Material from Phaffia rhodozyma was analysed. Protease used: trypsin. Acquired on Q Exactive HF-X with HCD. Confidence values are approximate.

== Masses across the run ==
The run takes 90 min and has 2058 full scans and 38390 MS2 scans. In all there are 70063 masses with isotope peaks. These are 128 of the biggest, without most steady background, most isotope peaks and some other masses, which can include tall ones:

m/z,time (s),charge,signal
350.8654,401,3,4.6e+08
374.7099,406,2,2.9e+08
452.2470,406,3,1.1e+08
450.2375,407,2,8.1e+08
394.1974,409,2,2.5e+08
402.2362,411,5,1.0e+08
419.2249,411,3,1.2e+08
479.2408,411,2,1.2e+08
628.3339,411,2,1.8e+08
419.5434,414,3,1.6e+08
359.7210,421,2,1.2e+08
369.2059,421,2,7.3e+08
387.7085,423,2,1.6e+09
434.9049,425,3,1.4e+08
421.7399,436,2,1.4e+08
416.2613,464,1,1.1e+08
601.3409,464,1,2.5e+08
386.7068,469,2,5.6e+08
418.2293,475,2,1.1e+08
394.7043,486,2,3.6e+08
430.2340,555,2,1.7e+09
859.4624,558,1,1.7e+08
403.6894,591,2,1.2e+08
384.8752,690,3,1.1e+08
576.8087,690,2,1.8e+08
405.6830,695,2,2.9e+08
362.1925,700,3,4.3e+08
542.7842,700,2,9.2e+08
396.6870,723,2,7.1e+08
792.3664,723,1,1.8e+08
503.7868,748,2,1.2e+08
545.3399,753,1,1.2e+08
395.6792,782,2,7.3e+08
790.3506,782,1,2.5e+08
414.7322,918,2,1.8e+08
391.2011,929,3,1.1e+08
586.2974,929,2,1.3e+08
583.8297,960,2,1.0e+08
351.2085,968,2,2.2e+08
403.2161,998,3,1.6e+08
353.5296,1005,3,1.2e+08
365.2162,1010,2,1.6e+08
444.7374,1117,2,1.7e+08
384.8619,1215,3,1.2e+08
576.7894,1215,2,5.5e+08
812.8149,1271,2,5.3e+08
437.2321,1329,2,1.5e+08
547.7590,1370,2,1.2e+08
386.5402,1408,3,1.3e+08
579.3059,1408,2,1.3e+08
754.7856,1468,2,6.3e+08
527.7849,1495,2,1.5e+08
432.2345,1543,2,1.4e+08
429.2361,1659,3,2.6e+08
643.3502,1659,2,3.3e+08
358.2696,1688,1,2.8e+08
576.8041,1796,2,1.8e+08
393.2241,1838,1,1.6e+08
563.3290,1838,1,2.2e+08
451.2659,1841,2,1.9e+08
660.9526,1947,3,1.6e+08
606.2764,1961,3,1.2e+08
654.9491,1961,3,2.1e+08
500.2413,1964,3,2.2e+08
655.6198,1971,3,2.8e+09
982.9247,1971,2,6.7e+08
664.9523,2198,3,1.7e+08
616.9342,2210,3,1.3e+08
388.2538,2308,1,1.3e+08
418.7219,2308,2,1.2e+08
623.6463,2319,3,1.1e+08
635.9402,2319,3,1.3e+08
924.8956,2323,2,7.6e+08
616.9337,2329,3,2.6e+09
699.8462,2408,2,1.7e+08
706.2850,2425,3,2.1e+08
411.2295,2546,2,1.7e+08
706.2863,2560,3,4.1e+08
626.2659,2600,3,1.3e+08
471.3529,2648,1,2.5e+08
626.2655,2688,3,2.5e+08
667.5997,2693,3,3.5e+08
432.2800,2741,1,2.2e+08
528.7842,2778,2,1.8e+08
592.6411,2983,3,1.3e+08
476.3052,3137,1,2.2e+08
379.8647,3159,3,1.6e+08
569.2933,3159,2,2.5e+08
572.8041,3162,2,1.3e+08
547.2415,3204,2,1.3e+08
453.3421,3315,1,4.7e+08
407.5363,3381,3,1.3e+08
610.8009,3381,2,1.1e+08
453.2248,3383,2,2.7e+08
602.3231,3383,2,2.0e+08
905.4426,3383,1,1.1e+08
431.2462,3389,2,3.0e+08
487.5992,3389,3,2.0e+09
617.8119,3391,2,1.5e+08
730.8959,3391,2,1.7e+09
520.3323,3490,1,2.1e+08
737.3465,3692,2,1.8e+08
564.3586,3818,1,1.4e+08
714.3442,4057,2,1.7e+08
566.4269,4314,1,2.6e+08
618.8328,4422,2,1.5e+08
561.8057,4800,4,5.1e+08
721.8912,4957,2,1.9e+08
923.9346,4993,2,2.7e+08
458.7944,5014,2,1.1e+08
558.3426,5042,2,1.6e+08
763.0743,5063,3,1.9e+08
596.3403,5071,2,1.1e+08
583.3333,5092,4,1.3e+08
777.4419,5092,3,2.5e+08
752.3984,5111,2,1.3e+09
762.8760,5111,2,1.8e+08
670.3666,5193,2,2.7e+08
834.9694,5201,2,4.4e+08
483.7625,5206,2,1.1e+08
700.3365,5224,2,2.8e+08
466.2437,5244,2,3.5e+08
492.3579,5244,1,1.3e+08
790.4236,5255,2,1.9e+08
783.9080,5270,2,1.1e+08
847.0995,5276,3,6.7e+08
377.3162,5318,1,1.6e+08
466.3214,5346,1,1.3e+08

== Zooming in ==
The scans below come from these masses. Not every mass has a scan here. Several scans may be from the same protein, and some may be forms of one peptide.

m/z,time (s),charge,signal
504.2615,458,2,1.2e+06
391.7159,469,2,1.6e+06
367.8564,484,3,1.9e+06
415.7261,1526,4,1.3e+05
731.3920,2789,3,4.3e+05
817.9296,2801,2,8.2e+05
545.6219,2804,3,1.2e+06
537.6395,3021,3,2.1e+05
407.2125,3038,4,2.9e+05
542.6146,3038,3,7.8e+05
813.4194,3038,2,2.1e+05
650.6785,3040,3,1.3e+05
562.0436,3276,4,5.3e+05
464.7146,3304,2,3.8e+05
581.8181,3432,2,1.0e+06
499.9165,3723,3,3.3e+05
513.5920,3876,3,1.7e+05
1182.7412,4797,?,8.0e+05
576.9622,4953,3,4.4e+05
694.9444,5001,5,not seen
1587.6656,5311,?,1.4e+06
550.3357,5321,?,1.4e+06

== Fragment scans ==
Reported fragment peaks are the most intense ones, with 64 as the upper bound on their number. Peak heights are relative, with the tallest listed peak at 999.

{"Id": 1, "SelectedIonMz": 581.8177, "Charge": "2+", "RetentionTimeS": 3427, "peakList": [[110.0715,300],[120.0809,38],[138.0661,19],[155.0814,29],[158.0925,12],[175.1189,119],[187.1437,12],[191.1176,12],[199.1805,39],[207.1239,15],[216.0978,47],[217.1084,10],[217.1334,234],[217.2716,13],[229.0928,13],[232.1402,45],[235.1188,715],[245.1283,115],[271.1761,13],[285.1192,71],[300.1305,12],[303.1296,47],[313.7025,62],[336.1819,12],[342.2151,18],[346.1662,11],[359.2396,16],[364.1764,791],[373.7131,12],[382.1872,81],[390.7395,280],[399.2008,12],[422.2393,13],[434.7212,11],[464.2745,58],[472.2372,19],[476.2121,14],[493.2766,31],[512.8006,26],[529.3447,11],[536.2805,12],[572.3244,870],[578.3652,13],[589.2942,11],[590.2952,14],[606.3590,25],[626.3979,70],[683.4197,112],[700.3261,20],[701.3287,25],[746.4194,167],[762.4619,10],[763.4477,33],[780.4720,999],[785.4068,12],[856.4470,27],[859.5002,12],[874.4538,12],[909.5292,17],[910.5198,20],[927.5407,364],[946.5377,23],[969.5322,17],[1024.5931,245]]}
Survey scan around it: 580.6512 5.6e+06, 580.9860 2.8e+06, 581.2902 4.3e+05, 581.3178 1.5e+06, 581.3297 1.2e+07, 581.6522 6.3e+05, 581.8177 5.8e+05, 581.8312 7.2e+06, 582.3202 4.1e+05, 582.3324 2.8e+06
Top hit: TNSLPLYTPR at M+1
Reliability: 0.65
Competing matches: none of these (confidence 0.35)
Protein: GATA-4/5/6 transcription factors (A0A0F7SIR1, Phaffia rhodozyma), if the peptide is right
Peaks accounted for: 158.0925 = y1-NH3+, 175.1189 = y1+, 216.0978 = b2+, 285.1192 = b3-H2O+, 303.1296 = b3+, 373.7131 = y6++, 536.2805 = y4+, 746.4194 = y6+, 859.5002 = y7+, 946.5377 = y8+

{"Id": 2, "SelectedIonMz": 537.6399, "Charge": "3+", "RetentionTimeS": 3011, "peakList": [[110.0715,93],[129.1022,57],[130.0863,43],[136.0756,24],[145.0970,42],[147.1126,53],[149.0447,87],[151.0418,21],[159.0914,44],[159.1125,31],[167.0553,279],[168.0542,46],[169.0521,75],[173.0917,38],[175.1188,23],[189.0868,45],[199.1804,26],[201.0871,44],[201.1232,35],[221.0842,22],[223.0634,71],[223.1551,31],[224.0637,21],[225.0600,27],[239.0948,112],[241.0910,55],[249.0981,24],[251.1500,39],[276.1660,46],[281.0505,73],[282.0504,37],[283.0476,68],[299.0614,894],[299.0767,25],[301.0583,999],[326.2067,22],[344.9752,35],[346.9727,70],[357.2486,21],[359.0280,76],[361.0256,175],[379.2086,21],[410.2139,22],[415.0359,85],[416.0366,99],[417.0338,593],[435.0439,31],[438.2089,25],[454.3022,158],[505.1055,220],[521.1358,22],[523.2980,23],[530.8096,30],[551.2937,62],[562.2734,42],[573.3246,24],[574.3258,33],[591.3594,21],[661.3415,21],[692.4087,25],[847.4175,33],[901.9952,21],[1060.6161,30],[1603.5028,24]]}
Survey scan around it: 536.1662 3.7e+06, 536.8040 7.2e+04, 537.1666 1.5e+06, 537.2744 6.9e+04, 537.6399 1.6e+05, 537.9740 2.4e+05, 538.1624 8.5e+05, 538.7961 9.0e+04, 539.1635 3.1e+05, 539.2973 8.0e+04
Top hit: TAQHLPSALTHPPLK
Reliability: 0.90
Protein: Glycosyl transferase family 8 protein (GTA8, A0A1C9U6A8, Phaffia rhodozyma)
Peaks accounted for: 110.0715 = imm. H, 129.1022 = y1-H2O+, 130.0863 = y1-NH3+, 145.0970 = a2+, 147.1126 = y1+, 173.0917 = b2+, 357.2486 = y3+, 410.2139 = a4+, 438.2089 = b4+, 454.3022 = y4+, 523.2980 = a5+, 530.8096 = y10++, 551.2937 = b5+, 591.3594 = y5+, 692.4087 = y6+, 1060.6161 = y10+

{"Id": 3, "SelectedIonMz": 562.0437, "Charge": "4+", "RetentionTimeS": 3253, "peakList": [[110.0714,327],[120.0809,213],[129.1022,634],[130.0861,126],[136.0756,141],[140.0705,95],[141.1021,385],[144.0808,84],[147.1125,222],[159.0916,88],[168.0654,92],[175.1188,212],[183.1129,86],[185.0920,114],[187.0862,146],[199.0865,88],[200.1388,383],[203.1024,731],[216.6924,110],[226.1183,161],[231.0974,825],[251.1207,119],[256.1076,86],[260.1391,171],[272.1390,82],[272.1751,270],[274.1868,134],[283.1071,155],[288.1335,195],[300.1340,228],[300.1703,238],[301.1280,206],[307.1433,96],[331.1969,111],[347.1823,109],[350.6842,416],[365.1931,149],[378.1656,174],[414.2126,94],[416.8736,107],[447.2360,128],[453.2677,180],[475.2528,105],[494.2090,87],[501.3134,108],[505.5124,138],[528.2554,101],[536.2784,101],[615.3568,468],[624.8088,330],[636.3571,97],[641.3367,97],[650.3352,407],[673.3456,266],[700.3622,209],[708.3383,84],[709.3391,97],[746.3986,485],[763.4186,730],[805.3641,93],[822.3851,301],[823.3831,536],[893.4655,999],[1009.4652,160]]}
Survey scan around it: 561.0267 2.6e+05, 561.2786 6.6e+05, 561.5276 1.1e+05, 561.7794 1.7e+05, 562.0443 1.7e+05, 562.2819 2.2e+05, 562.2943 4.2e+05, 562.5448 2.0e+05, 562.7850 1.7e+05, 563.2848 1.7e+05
Top hit: NIHYILDKPWQHPQGSPSK
Reliability: 0.99
Protein: Glycosyl transferase family 8 protein (GTA8, A0A1C9U6A8, Phaffia rhodozyma)
Peaks accounted for: 110.0714 = imm. H, 129.1022 = y1-H2O+, 130.0861 = y1-NH3+, 136.0756 = imm. Y, 147.1125 = y1+, 159.0916 = imm. W, 200.1388 = a2+, 331.1969 = y3+, 347.1823 = b3-H2O+, 350.6842 = y7++, 365.1931 = b3+, 414.2126 = int(IHY), 416.8736 = y11+++, 475.2528 = y5+, 528.2554 = b4+, 624.8088 = y11++, 641.3367 = b5+, 673.3456 = y17+++, 700.3622 = y7+

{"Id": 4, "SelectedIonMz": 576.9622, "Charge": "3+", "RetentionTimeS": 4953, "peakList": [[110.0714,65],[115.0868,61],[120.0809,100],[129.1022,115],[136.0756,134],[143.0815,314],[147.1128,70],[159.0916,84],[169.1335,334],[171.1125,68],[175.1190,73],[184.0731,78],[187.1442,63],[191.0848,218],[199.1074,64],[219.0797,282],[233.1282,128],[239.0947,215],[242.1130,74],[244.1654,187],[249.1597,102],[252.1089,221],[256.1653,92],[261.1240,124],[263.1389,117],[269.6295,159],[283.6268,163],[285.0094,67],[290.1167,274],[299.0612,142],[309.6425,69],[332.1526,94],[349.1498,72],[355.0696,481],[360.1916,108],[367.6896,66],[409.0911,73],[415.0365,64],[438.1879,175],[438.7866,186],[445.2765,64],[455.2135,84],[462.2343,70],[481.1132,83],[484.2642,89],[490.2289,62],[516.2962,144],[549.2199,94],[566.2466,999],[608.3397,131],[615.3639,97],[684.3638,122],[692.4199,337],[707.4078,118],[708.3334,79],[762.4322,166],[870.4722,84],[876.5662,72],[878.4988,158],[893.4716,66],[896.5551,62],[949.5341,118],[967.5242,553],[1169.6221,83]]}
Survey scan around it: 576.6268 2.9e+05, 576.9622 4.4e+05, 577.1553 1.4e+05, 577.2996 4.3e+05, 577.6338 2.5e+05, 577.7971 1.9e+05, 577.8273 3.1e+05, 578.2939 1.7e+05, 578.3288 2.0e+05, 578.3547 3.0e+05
Top hit: NHWQPVPYVYNALK
Reliability: 0.90
Protein: Glycosyl transferase family 8 protein (GTA8, A0A1C9U6A8, Phaffia rhodozyma)
Peaks accounted for: 110.0714 = imm. H, 129.1022 = y1-H2O+, 136.0756 = imm. Y, 147.1128 = y1+, 159.0916 = imm. W, 252.1089 = b2+, 283.6268 = b4++, 332.1526 = b5++, 349.1498 = int(YNA), 360.1916 = int(VPY), 438.1879 = b3+, 445.2765 = y4+, 462.2343 = int(YNAL), 484.2642 = y8++, 549.2199 = b4-NH3+, 566.2466 = b4+, 608.3397 = y5+, 707.4078 = y6+, 708.3334 = int(PYVYNA), 870.4722 = y7+, 967.5242 = y8+

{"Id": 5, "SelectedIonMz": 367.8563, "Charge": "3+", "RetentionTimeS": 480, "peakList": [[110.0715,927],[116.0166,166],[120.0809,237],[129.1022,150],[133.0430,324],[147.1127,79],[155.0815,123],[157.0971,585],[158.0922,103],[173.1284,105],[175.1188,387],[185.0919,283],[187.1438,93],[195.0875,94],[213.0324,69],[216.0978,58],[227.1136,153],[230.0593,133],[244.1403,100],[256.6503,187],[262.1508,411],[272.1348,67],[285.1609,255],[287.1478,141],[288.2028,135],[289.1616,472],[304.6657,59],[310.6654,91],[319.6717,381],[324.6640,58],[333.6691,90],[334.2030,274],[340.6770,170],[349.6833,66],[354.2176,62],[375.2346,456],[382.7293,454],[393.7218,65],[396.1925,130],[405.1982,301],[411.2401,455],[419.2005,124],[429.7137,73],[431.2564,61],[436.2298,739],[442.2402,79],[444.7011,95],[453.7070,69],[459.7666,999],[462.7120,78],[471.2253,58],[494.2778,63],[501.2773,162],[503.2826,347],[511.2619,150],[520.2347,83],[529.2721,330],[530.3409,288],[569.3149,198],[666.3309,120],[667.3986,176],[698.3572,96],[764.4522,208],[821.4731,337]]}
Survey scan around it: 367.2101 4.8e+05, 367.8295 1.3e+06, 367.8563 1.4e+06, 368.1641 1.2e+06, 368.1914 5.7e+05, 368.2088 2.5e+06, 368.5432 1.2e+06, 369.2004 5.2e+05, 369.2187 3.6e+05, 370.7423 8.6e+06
Top hit: SRPTSHFGGR
Reliability: 0.99
Protein: GATA-4/5/6 transcription factors (A0A0F7SIR1, Phaffia rhodozyma)
Peaks accounted for: 110.0715 = imm. H, 120.0809 = imm. F, 158.0922 = y1-NH3+, 175.1188 = y1+, 227.1136 = b2-NH3+, 244.1403 = b2+, 272.1348 = y3-NH3+, 287.1478 = y5++, 289.1616 = y3+, 324.6640 = b6-H2O++, 333.6691 = b6++, 419.2005 = y4-NH3+, 429.7137 = y8++, 436.2298 = y4+, 442.2402 = b4+, 501.2773 = a5+, 511.2619 = b5-H2O+, 529.2721 = b5+, 666.3309 = b6+

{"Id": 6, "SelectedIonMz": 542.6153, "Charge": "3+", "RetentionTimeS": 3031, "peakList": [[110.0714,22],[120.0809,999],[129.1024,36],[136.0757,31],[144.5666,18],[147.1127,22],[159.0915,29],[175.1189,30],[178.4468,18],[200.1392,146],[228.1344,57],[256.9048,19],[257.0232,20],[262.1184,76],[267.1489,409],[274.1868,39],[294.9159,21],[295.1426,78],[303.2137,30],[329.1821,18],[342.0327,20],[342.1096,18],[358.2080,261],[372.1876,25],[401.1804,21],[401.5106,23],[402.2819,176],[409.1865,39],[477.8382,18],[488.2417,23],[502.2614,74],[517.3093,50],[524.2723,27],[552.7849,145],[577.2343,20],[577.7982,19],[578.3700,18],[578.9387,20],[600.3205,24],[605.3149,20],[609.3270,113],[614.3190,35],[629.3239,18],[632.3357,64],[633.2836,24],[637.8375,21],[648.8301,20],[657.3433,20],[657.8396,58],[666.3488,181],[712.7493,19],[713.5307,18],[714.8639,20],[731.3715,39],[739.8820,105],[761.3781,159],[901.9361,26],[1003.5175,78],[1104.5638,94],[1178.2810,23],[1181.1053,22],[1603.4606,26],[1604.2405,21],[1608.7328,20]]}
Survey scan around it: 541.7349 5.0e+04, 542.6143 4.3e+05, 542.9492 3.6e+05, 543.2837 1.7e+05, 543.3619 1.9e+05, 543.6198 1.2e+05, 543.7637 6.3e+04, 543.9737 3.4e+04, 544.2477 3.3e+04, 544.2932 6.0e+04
Top hit: FFNLTK(gg)EDDVRK
Reliability: 0.99
Protein: 40S ribosomal protein S6 (A0A0F7SYU1, Phaffia rhodozyma)
Peaks accounted for: 120.0809 = imm. F, 129.1024 = y1-H2O+, 147.1127 = y1+, 200.1392 = int(NL-CO), 228.1344 = int(NL), 262.1184 = int(FN), 267.1489 = a2+, 295.1426 = b2+, 303.2137 = y2+, 329.1821 = int(NLT), 372.1876 = y6-H2O++, 402.2819 = y3+, 409.1865 = b3+, 502.2614 = y7++, 517.3093 = y4+, 552.7849 = y8++, 600.3205 = y9-H2O++, 609.3270 = y9++, 614.3190 = y5-H2O+, 632.3357 = y5+, 657.3433 = y10-H2O++, 657.8396 = y10-NH3++, 666.3488 = y10++, 739.8820 = y11++, 761.3781 = y6+, 1003.5175 = y7+, 1104.5638 = y8+

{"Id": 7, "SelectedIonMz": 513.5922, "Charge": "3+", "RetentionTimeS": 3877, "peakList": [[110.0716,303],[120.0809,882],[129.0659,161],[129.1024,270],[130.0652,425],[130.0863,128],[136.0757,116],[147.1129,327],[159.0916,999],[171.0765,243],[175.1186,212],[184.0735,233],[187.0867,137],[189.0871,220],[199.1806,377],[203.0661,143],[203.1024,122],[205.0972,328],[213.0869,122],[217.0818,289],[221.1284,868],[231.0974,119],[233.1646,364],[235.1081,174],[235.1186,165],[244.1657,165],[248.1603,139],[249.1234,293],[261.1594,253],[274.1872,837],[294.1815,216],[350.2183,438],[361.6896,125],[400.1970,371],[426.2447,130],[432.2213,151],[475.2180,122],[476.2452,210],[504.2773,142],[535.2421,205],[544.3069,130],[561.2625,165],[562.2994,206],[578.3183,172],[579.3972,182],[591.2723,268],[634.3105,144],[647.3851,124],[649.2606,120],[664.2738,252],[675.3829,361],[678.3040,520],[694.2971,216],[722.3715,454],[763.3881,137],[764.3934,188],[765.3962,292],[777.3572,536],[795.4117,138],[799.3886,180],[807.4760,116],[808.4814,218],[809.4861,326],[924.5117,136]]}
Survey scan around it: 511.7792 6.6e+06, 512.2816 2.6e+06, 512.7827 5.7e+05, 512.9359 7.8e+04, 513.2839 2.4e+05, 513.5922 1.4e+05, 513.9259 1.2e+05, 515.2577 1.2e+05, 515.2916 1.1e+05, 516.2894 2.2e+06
Top hit: VIHPDIWSDSDVR
Reliability: 0.99
Protein: Glycosyl transferase family 8 protein (GTA8, A0A1C9U6A8, Phaffia rhodozyma)
Peaks accounted for: 110.0716 = imm. H, 159.0916 = imm. W, 175.1186 = y1+, 274.1872 = y2+, 350.2183 = b3+, 476.2452 = y4+, 562.2994 = b5+, 591.2723 = y5+, 647.3851 = a6+, 675.3829 = b6+, 678.3040 = y6+

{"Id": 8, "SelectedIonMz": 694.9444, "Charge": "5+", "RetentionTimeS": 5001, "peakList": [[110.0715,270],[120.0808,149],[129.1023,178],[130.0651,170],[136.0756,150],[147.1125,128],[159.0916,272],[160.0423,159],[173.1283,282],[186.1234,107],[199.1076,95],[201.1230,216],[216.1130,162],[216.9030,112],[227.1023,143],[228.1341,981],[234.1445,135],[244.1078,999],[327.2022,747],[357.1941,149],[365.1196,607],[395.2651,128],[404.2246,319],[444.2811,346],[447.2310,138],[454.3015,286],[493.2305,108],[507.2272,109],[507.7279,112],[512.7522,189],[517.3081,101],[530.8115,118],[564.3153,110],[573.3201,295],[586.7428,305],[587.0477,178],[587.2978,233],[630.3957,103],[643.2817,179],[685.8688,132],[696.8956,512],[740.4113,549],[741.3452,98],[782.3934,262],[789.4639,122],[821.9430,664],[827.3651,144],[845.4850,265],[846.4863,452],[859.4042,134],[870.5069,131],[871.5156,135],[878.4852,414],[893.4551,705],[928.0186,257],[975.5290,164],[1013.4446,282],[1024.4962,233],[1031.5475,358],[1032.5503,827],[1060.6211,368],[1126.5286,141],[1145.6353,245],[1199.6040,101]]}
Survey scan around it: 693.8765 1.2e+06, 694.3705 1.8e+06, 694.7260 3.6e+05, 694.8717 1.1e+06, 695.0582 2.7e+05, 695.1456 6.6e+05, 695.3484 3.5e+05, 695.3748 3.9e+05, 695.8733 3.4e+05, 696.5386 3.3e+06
Against scan 2, the neutral mass is about 1859.79 Da heavier. Recurring here: that scan's y1+, y4+, y10+ and y10++.
Top hit: LSHYPNDWIPENC(cam)AYTAQHLPSALTHPPLK
Reliability: 0.60
Competing matches: none of these (confidence 0.40)
Protein: Glycosyl transferase family 8 protein (GTA8, A0A1C9U6A8, Phaffia rhodozyma), if the peptide is right
Peaks accounted for: 110.0715 = imm. H, 129.1023 = y1-H2O+, 136.0756 = imm. Y, 147.1125 = y1+, 159.0916 = imm. W, 173.1283 = a2+, 201.1230 = b2+, 454.3015 = y4+, 507.2272 = b8++, 507.7279 = b8++ M+1, 530.8115 = y10++, 782.3934 = y21+++, 827.3651 = b7+, 878.4852 = y16-H2O++, 1013.4446 = b8+, 1060.6211 = y10+, 1126.5286 = b9+
Probably co-isolated: GWLGEGGTLIGTAR/2 at m/z 694.37, with 244.1078 = b2+, 357.1941 = b3+, 404.2246 = y4+, 517.3081 = y5+, 630.3957 = y6+, 845.4850 = y9+, 1031.5475 = y11+

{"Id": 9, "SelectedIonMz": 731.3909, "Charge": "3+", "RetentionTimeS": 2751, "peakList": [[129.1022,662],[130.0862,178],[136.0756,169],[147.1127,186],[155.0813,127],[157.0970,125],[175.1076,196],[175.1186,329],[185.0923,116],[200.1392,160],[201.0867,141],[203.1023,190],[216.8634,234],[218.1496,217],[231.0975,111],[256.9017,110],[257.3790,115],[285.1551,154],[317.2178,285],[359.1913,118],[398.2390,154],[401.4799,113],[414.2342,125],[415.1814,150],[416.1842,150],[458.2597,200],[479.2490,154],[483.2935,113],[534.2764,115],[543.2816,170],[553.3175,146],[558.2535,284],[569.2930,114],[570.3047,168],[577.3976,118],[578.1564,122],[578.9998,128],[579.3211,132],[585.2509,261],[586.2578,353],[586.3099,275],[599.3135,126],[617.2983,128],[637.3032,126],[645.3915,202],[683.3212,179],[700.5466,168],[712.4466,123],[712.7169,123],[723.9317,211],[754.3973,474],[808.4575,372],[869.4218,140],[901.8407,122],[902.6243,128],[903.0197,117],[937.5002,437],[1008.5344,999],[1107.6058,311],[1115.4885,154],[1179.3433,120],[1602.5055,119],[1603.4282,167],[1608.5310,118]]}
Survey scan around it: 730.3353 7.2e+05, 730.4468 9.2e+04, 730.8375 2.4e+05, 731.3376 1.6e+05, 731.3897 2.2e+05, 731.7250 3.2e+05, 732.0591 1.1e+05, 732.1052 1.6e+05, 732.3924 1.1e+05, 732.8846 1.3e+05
Top hit: KTEVQK(gg)EQVAEYNTIVAK
Reliability: 0.99
Protein: 40S ribosomal protein S6 (A0A0F7SYU1, Phaffia rhodozyma)
Peaks accounted for: 129.1022 = y1-H2O+, 130.0862 = y1-NH3+, 136.0756 = imm. Y, 147.1127 = y1+, 200.1392 = y2-H2O+, 218.1496 = y2+, 317.2178 = y3+, 359.1913 = b3+, 458.2597 = b4+, 479.2490 = b7++, 534.2764 = b8-H2O++, 543.2816 = b8++, 569.2930 = b5-NH3+, 599.3135 = int(EVQK(gg)), 645.3915 = y6+, 808.4575 = y7+, 937.5002 = y8+, 1008.5344 = y9+, 1107.6058 = y10+

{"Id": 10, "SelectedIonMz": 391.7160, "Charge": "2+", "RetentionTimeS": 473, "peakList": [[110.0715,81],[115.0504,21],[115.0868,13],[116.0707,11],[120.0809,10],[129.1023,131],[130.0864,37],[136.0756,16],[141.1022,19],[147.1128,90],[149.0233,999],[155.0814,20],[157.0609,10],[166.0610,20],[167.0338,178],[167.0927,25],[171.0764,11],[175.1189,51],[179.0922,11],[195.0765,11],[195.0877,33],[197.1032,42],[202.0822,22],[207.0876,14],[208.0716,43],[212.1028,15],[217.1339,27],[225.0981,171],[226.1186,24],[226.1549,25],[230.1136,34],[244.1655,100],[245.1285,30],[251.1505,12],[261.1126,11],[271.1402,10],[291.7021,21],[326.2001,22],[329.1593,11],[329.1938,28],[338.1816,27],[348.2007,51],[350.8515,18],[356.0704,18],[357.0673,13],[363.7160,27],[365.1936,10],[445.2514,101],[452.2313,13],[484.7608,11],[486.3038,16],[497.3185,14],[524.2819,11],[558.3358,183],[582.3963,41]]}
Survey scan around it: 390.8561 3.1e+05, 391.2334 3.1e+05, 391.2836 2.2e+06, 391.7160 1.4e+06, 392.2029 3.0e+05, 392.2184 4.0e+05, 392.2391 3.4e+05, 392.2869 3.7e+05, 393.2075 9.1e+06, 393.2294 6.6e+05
Top hit: SHLGNVR
Reliability: 0.95
Protein: GATA-4/5/6 transcription factors (A0A0F7SIR1, Phaffia rhodozyma)
Peaks accounted for: 110.0715 = imm. H, 175.1189 = y1+, 197.1032 = a2+, 207.0876 = b2-H2O+, 225.0981 = b2+, 271.1402 = int(GNV), 338.1816 = b3+, 348.2007 = y6++, 445.2514 = y4+, 558.3358 = y5+

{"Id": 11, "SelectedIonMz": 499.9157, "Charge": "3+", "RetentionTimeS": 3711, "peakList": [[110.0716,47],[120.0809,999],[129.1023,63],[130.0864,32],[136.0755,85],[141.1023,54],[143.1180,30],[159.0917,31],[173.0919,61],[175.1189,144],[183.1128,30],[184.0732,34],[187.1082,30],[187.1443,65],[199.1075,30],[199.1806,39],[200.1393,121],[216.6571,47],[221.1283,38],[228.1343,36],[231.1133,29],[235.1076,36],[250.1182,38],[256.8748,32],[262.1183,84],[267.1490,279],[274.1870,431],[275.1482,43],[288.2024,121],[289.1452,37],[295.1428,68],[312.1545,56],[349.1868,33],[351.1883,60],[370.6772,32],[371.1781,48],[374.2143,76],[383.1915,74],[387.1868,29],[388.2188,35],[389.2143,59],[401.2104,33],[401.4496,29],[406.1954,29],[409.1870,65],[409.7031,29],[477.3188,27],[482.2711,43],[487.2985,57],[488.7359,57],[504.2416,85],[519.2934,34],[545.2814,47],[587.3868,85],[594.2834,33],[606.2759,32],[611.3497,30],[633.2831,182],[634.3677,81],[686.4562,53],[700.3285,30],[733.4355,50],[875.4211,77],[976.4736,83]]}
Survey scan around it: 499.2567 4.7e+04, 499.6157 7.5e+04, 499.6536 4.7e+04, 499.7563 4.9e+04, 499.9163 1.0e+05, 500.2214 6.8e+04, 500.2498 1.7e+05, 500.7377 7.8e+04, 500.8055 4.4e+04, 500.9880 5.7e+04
Against scan 6, this peptide measures about 128.10 Da lighter. The peaks in common include that scan's b2+ and b3+. Moved by the same mass: that scan's y2+ to 175.1189 (y1+ here), y3+ to 274.1870 (y2+ here), y4+ to 389.2143 (y3+ here), y5+ to 504.2416 (y4+ here), y6+ to 633.2831 (y5+ here).
Top hit: FFNLTK(gg)EDDVR
Reliability: 0.99
Protein: 40S ribosomal protein S6 (A0A0F7SYU1, Phaffia rhodozyma)
Peaks accounted for: 120.0809 = imm. F, 175.1189 = y1+, 200.1393 = int(NL-CO), 228.1343 = int(NL), 262.1183 = int(FN), 267.1490 = a2+, 274.1870 = y2+, 295.1428 = b2+, 389.2143 = y3+, 409.1870 = b3+, 488.7359 = y7++, 504.2416 = y4+, 545.2814 = y8++, 633.2831 = y5+, 875.4211 = y6+, 976.4736 = y7+

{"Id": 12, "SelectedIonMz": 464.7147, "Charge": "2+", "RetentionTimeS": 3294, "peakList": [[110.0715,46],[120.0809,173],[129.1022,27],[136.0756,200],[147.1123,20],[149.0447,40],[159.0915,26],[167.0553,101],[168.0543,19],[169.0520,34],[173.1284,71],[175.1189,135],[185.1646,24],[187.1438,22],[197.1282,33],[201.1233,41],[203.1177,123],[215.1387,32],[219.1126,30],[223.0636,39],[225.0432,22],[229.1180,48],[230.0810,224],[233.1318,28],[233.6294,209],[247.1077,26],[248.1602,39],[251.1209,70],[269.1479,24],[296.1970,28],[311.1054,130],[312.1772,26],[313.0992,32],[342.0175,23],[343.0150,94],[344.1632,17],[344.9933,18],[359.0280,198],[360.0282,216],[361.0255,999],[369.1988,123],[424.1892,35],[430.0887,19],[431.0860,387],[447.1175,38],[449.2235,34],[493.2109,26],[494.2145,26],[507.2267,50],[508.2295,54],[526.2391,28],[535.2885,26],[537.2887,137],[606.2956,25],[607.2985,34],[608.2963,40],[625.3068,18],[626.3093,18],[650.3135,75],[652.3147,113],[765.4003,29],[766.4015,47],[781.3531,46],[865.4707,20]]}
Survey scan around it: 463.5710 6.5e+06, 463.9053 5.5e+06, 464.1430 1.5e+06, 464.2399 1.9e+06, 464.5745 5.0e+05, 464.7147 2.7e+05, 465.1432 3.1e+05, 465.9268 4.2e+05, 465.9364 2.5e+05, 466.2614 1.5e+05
Top hit: FMDTWTK
Reliability: 0.90
Protein: Glycosyl transferase family 8 protein (GTA8, A0A1C9U6A8, Phaffia rhodozyma)
Peaks accounted for: 120.0809 = imm. F, 129.1022 = y1-H2O+, 147.1123 = y1+, 159.0915 = imm. W, 248.1602 = y2+, 251.1209 = a2+, 535.2885 = y4+, 650.3135 = y5+, 781.3531 = y6+
Probably co-isolated: YM(ox)ITVIDAPGHR/3 at m/z 463.57, with 175.1189 = y1+, 311.1054 = b2+, 312.1772 = y2+, 369.1988 = y3+, 424.1892 = b3+, 537.2887 = y5+, 652.3147 = y6+, 765.4003 = y7+

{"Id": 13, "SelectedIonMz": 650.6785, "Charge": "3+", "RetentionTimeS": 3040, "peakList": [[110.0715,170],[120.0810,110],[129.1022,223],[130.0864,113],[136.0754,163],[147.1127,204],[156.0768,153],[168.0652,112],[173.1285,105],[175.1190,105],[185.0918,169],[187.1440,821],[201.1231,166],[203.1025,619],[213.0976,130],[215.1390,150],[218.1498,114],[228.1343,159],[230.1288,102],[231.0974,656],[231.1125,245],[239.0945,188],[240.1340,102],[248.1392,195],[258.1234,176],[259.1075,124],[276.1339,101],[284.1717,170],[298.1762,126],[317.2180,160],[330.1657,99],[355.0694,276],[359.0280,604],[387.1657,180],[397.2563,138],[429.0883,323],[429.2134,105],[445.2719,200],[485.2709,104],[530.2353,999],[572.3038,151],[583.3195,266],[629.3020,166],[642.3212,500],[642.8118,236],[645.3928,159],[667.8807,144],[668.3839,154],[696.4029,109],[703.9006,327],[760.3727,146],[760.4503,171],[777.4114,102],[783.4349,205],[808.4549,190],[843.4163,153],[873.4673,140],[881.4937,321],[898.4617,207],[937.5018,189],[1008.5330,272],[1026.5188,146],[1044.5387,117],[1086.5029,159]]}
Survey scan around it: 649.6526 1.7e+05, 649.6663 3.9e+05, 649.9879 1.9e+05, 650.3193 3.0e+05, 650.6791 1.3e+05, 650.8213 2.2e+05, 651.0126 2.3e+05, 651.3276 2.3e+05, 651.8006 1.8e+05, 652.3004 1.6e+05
Relative to scan 9, this peptide measures about 242.14 Da lighter. The peaks in common include that scan's y1+, y2+, y3+, y6+, y7+, y8+ and y9+.
Top hit: TEVQKEQVAEYNTIVAK
Reliability: 0.99
Protein: 40S ribosomal protein S6 (A0A0F7SYU1, Phaffia rhodozyma)
Peaks accounted for: 129.1022 = y1-H2O+, 130.0864 = y1-NH3+, 136.0754 = imm. Y, 147.1127 = y1+, 201.1231 = y2-NH3+, 203.1025 = a2+, 218.1498 = y2+, 231.0974 = b2+, 317.2180 = y3+, 330.1657 = b3+, 485.2709 = int(EVQK), 645.3928 = y6+, 808.4549 = y7+, 843.4163 = b7+, 937.5018 = y8+, 1008.5330 = y9+

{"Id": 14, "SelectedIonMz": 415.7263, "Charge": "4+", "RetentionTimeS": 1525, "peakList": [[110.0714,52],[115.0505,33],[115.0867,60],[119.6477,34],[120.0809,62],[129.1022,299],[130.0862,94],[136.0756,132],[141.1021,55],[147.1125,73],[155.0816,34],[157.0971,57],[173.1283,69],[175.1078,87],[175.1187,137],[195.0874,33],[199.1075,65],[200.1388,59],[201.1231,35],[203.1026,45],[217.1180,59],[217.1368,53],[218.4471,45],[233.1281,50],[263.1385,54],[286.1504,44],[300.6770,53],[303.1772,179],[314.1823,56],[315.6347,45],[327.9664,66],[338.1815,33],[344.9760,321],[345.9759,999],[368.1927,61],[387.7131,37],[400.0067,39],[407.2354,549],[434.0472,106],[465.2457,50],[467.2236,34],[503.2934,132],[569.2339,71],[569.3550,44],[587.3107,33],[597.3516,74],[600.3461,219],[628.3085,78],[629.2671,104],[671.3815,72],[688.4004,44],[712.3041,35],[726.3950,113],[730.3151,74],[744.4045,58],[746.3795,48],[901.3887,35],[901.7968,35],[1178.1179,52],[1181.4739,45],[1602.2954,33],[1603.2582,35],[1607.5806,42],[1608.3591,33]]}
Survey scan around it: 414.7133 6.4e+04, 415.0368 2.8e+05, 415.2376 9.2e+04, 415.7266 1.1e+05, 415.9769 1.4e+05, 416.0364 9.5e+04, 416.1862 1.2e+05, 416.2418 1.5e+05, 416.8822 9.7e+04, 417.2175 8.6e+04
Top hit: EGAKPYTK(gg)APSIQR
Reliability: 0.90
Protein: 40S ribosomal protein S6 (A0A0F7SYU1, Phaffia rhodozyma)
Peaks accounted for: 136.0756 = imm. Y, 175.1187 = y1+, 233.1281 = b5-H2O++, 286.1504 = y2-NH3+, 300.6770 = y5++, 303.1772 = y2+, 368.1927 = b4-H2O+, 465.2457 = b5-H2O+, 503.2934 = y4+, 600.3461 = y5+, 628.3085 = b6-H2O+, 671.3815 = y6+

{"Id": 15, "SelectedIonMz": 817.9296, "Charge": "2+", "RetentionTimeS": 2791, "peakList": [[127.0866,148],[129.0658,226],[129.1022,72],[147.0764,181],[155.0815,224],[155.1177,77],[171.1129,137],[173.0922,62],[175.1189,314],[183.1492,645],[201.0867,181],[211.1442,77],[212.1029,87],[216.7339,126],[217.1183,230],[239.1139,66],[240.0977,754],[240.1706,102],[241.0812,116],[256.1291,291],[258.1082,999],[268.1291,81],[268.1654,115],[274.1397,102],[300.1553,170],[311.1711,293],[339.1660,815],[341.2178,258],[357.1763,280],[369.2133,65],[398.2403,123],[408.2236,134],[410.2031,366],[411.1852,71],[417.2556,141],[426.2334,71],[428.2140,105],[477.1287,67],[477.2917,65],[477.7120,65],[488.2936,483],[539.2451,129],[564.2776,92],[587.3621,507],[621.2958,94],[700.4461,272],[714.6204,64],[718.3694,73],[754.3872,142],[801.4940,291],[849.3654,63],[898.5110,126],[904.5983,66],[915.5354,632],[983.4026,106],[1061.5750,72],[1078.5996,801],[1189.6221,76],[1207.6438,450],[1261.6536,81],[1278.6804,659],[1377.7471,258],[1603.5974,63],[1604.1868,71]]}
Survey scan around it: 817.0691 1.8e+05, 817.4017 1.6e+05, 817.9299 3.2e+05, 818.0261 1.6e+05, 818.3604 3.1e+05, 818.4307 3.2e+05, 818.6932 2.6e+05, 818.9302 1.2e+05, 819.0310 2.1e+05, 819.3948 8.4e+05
Top hit: EQVAEYNTIVAK(gg)R
Reliability: 0.99
Protein: 40S ribosomal protein S6 (A0A0F7SYU1, Phaffia rhodozyma)
Peaks accounted for: 171.1129 = int(VA), 173.0922 = int(AE-CO), 175.1189 = y1+, 201.0867 = int(AE), 240.0977 = b2-H2O+, 241.0812 = b2-NH3+, 258.1082 = b2+, 300.1553 = int(VAE), 339.1660 = b3-H2O+, 357.1763 = b3+, 410.2031 = b4-H2O+, 411.1852 = b4-NH3+, 417.2556 = y2+, 428.2140 = b4+, 488.2936 = y3+, 539.2451 = b5-H2O+, 587.3621 = y4+, 700.4461 = y5+, 801.4940 = y6+, 898.5110 = y7-NH3+, 915.5354 = y7+, 1061.5750 = y8-NH3+, 1078.5996 = y8+, 1189.6221 = y9-H2O+, 1207.6438 = y9+, 1261.6536 = y10-NH3+, 1278.6804 = y10+, 1377.7471 = y11+

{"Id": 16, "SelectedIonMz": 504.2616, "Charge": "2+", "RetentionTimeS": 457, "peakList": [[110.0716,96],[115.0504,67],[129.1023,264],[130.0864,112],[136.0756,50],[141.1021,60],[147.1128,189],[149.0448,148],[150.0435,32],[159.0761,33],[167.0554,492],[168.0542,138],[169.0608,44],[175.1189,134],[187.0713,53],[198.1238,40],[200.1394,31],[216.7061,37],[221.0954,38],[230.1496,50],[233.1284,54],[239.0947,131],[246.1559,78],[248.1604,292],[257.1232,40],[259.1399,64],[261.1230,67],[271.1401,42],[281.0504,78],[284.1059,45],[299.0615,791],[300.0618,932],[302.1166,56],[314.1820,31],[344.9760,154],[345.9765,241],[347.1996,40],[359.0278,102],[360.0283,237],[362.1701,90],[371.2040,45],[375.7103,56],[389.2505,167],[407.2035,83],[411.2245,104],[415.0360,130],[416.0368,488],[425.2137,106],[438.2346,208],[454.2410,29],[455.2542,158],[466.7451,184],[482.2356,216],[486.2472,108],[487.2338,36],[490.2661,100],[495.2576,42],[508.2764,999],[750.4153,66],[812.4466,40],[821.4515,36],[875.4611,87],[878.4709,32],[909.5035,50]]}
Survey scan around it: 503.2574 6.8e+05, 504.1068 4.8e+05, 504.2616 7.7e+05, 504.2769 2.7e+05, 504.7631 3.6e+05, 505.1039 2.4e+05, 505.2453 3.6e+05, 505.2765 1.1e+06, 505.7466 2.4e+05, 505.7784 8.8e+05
Top hit: EGAK(gg)PYTK
Reliability: 0.99
Protein: 40S ribosomal protein S6 (A0A0F7SYU1, Phaffia rhodozyma)
Peaks accounted for: 129.1023 = y1-H2O+, 130.0864 = y1-NH3+, 136.0756 = imm. Y, 147.1128 = y1+, 159.0761 = a2+, 169.0608 = b2-H2O+, 187.0713 = b2+, 230.1496 = y2-H2O+, 248.1604 = y2+, 362.1701 = int(PYT), 371.2040 = int(GAK(gg)), 375.7103 = y5++, 411.2245 = y3+, 482.2356 = b4-H2O+, 490.2661 = y4-H2O+, 495.2576 = prec-H2O++, 508.2764 = y4+, 750.4153 = y5+, 821.4515 = y6+, 878.4709 = y7+

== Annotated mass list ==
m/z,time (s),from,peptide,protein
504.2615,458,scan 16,EGAK(gg)PYTK,40S ribosomal protein S6 (A0A0F7SYU1)
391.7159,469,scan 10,SHLGNVR,GATA-4/5/6 transcription factors (A0A0F7SIR1)
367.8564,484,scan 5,SRPTSHFGGR,GATA-4/5/6 transcription factors (A0A0F7SIR1)
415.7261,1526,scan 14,EGAKPYTK(gg)APSIQR,40S ribosomal protein S6 (A0A0F7SYU1)
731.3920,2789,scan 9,KTEVQK(gg)EQVAEYNTIVAK,40S ribosomal protein S6 (A0A0F7SYU1)
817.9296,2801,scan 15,EQVAEYNTIVAK(gg)R,40S ribosomal protein S6 (A0A0F7SYU1)
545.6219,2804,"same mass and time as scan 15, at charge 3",EQVAEYNTIVAK(gg)R,40S ribosomal protein S6 (A0A0F7SYU1)
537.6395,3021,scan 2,TAQHLPSALTHPPLK,GTA8
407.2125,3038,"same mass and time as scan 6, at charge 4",FFNLTK(gg)EDDVRK,40S ribosomal protein S6 (A0A0F7SYU1)
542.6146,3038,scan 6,FFNLTK(gg)EDDVRK,40S ribosomal protein S6 (A0A0F7SYU1)
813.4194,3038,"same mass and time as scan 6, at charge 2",FFNLTK(gg)EDDVRK,40S ribosomal protein S6 (A0A0F7SYU1)
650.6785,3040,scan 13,TEVQKEQVAEYNTIVAK,40S ribosomal protein S6 (A0A0F7SYU1)
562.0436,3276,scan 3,NIHYILDKPWQHPQGSPSK,GTA8
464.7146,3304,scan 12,FMDTWTK,GTA8
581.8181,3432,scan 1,TNSLPLYTPR at M+1 (uncertain),"GATA-4/5/6 transcription factors (A0A0F7SIR1), if the peptide is right"
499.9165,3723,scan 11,FFNLTK(gg)EDDVR,40S ribosomal protein S6 (A0A0F7SYU1)
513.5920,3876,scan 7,VIHPDIWSDSDVR,GTA8
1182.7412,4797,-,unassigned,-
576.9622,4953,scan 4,NHWQPVPYVYNALK,GTA8
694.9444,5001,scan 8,LSHYPNDWIPENC(cam)AYTAQHLPSALTHPPLK (uncertain),"GTA8, if the peptide is right"
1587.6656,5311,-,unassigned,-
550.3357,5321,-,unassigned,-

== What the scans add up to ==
- Scans 2, 3, 4, 7 and 12: 5 peptides of Glycosyl transferase family 8 protein (GTA8, A0A1C9U6A8, Phaffia rhodozyma). These scans cover residues 94-100, 167-181, 237-250 and 254-285 of its 327 residues. Scan 8 may belong here too.
- Scans 5 and 10: 2 peptides of GATA-4/5/6 transcription factors (A0A0F7SIR1, Phaffia rhodozyma). These scans cover residues 50-59 and 539-545 of its 603 residues. Scan 1 may belong here too.
- Scans 6, 9, 11, 13, 14, 15 and 16: 7 peptides of 40S ribosomal protein S6 (A0A0F7SYU1, Phaffia rhodozyma). These scans cover residues 144-155, 167-180 and 200-218 of its 243 residues.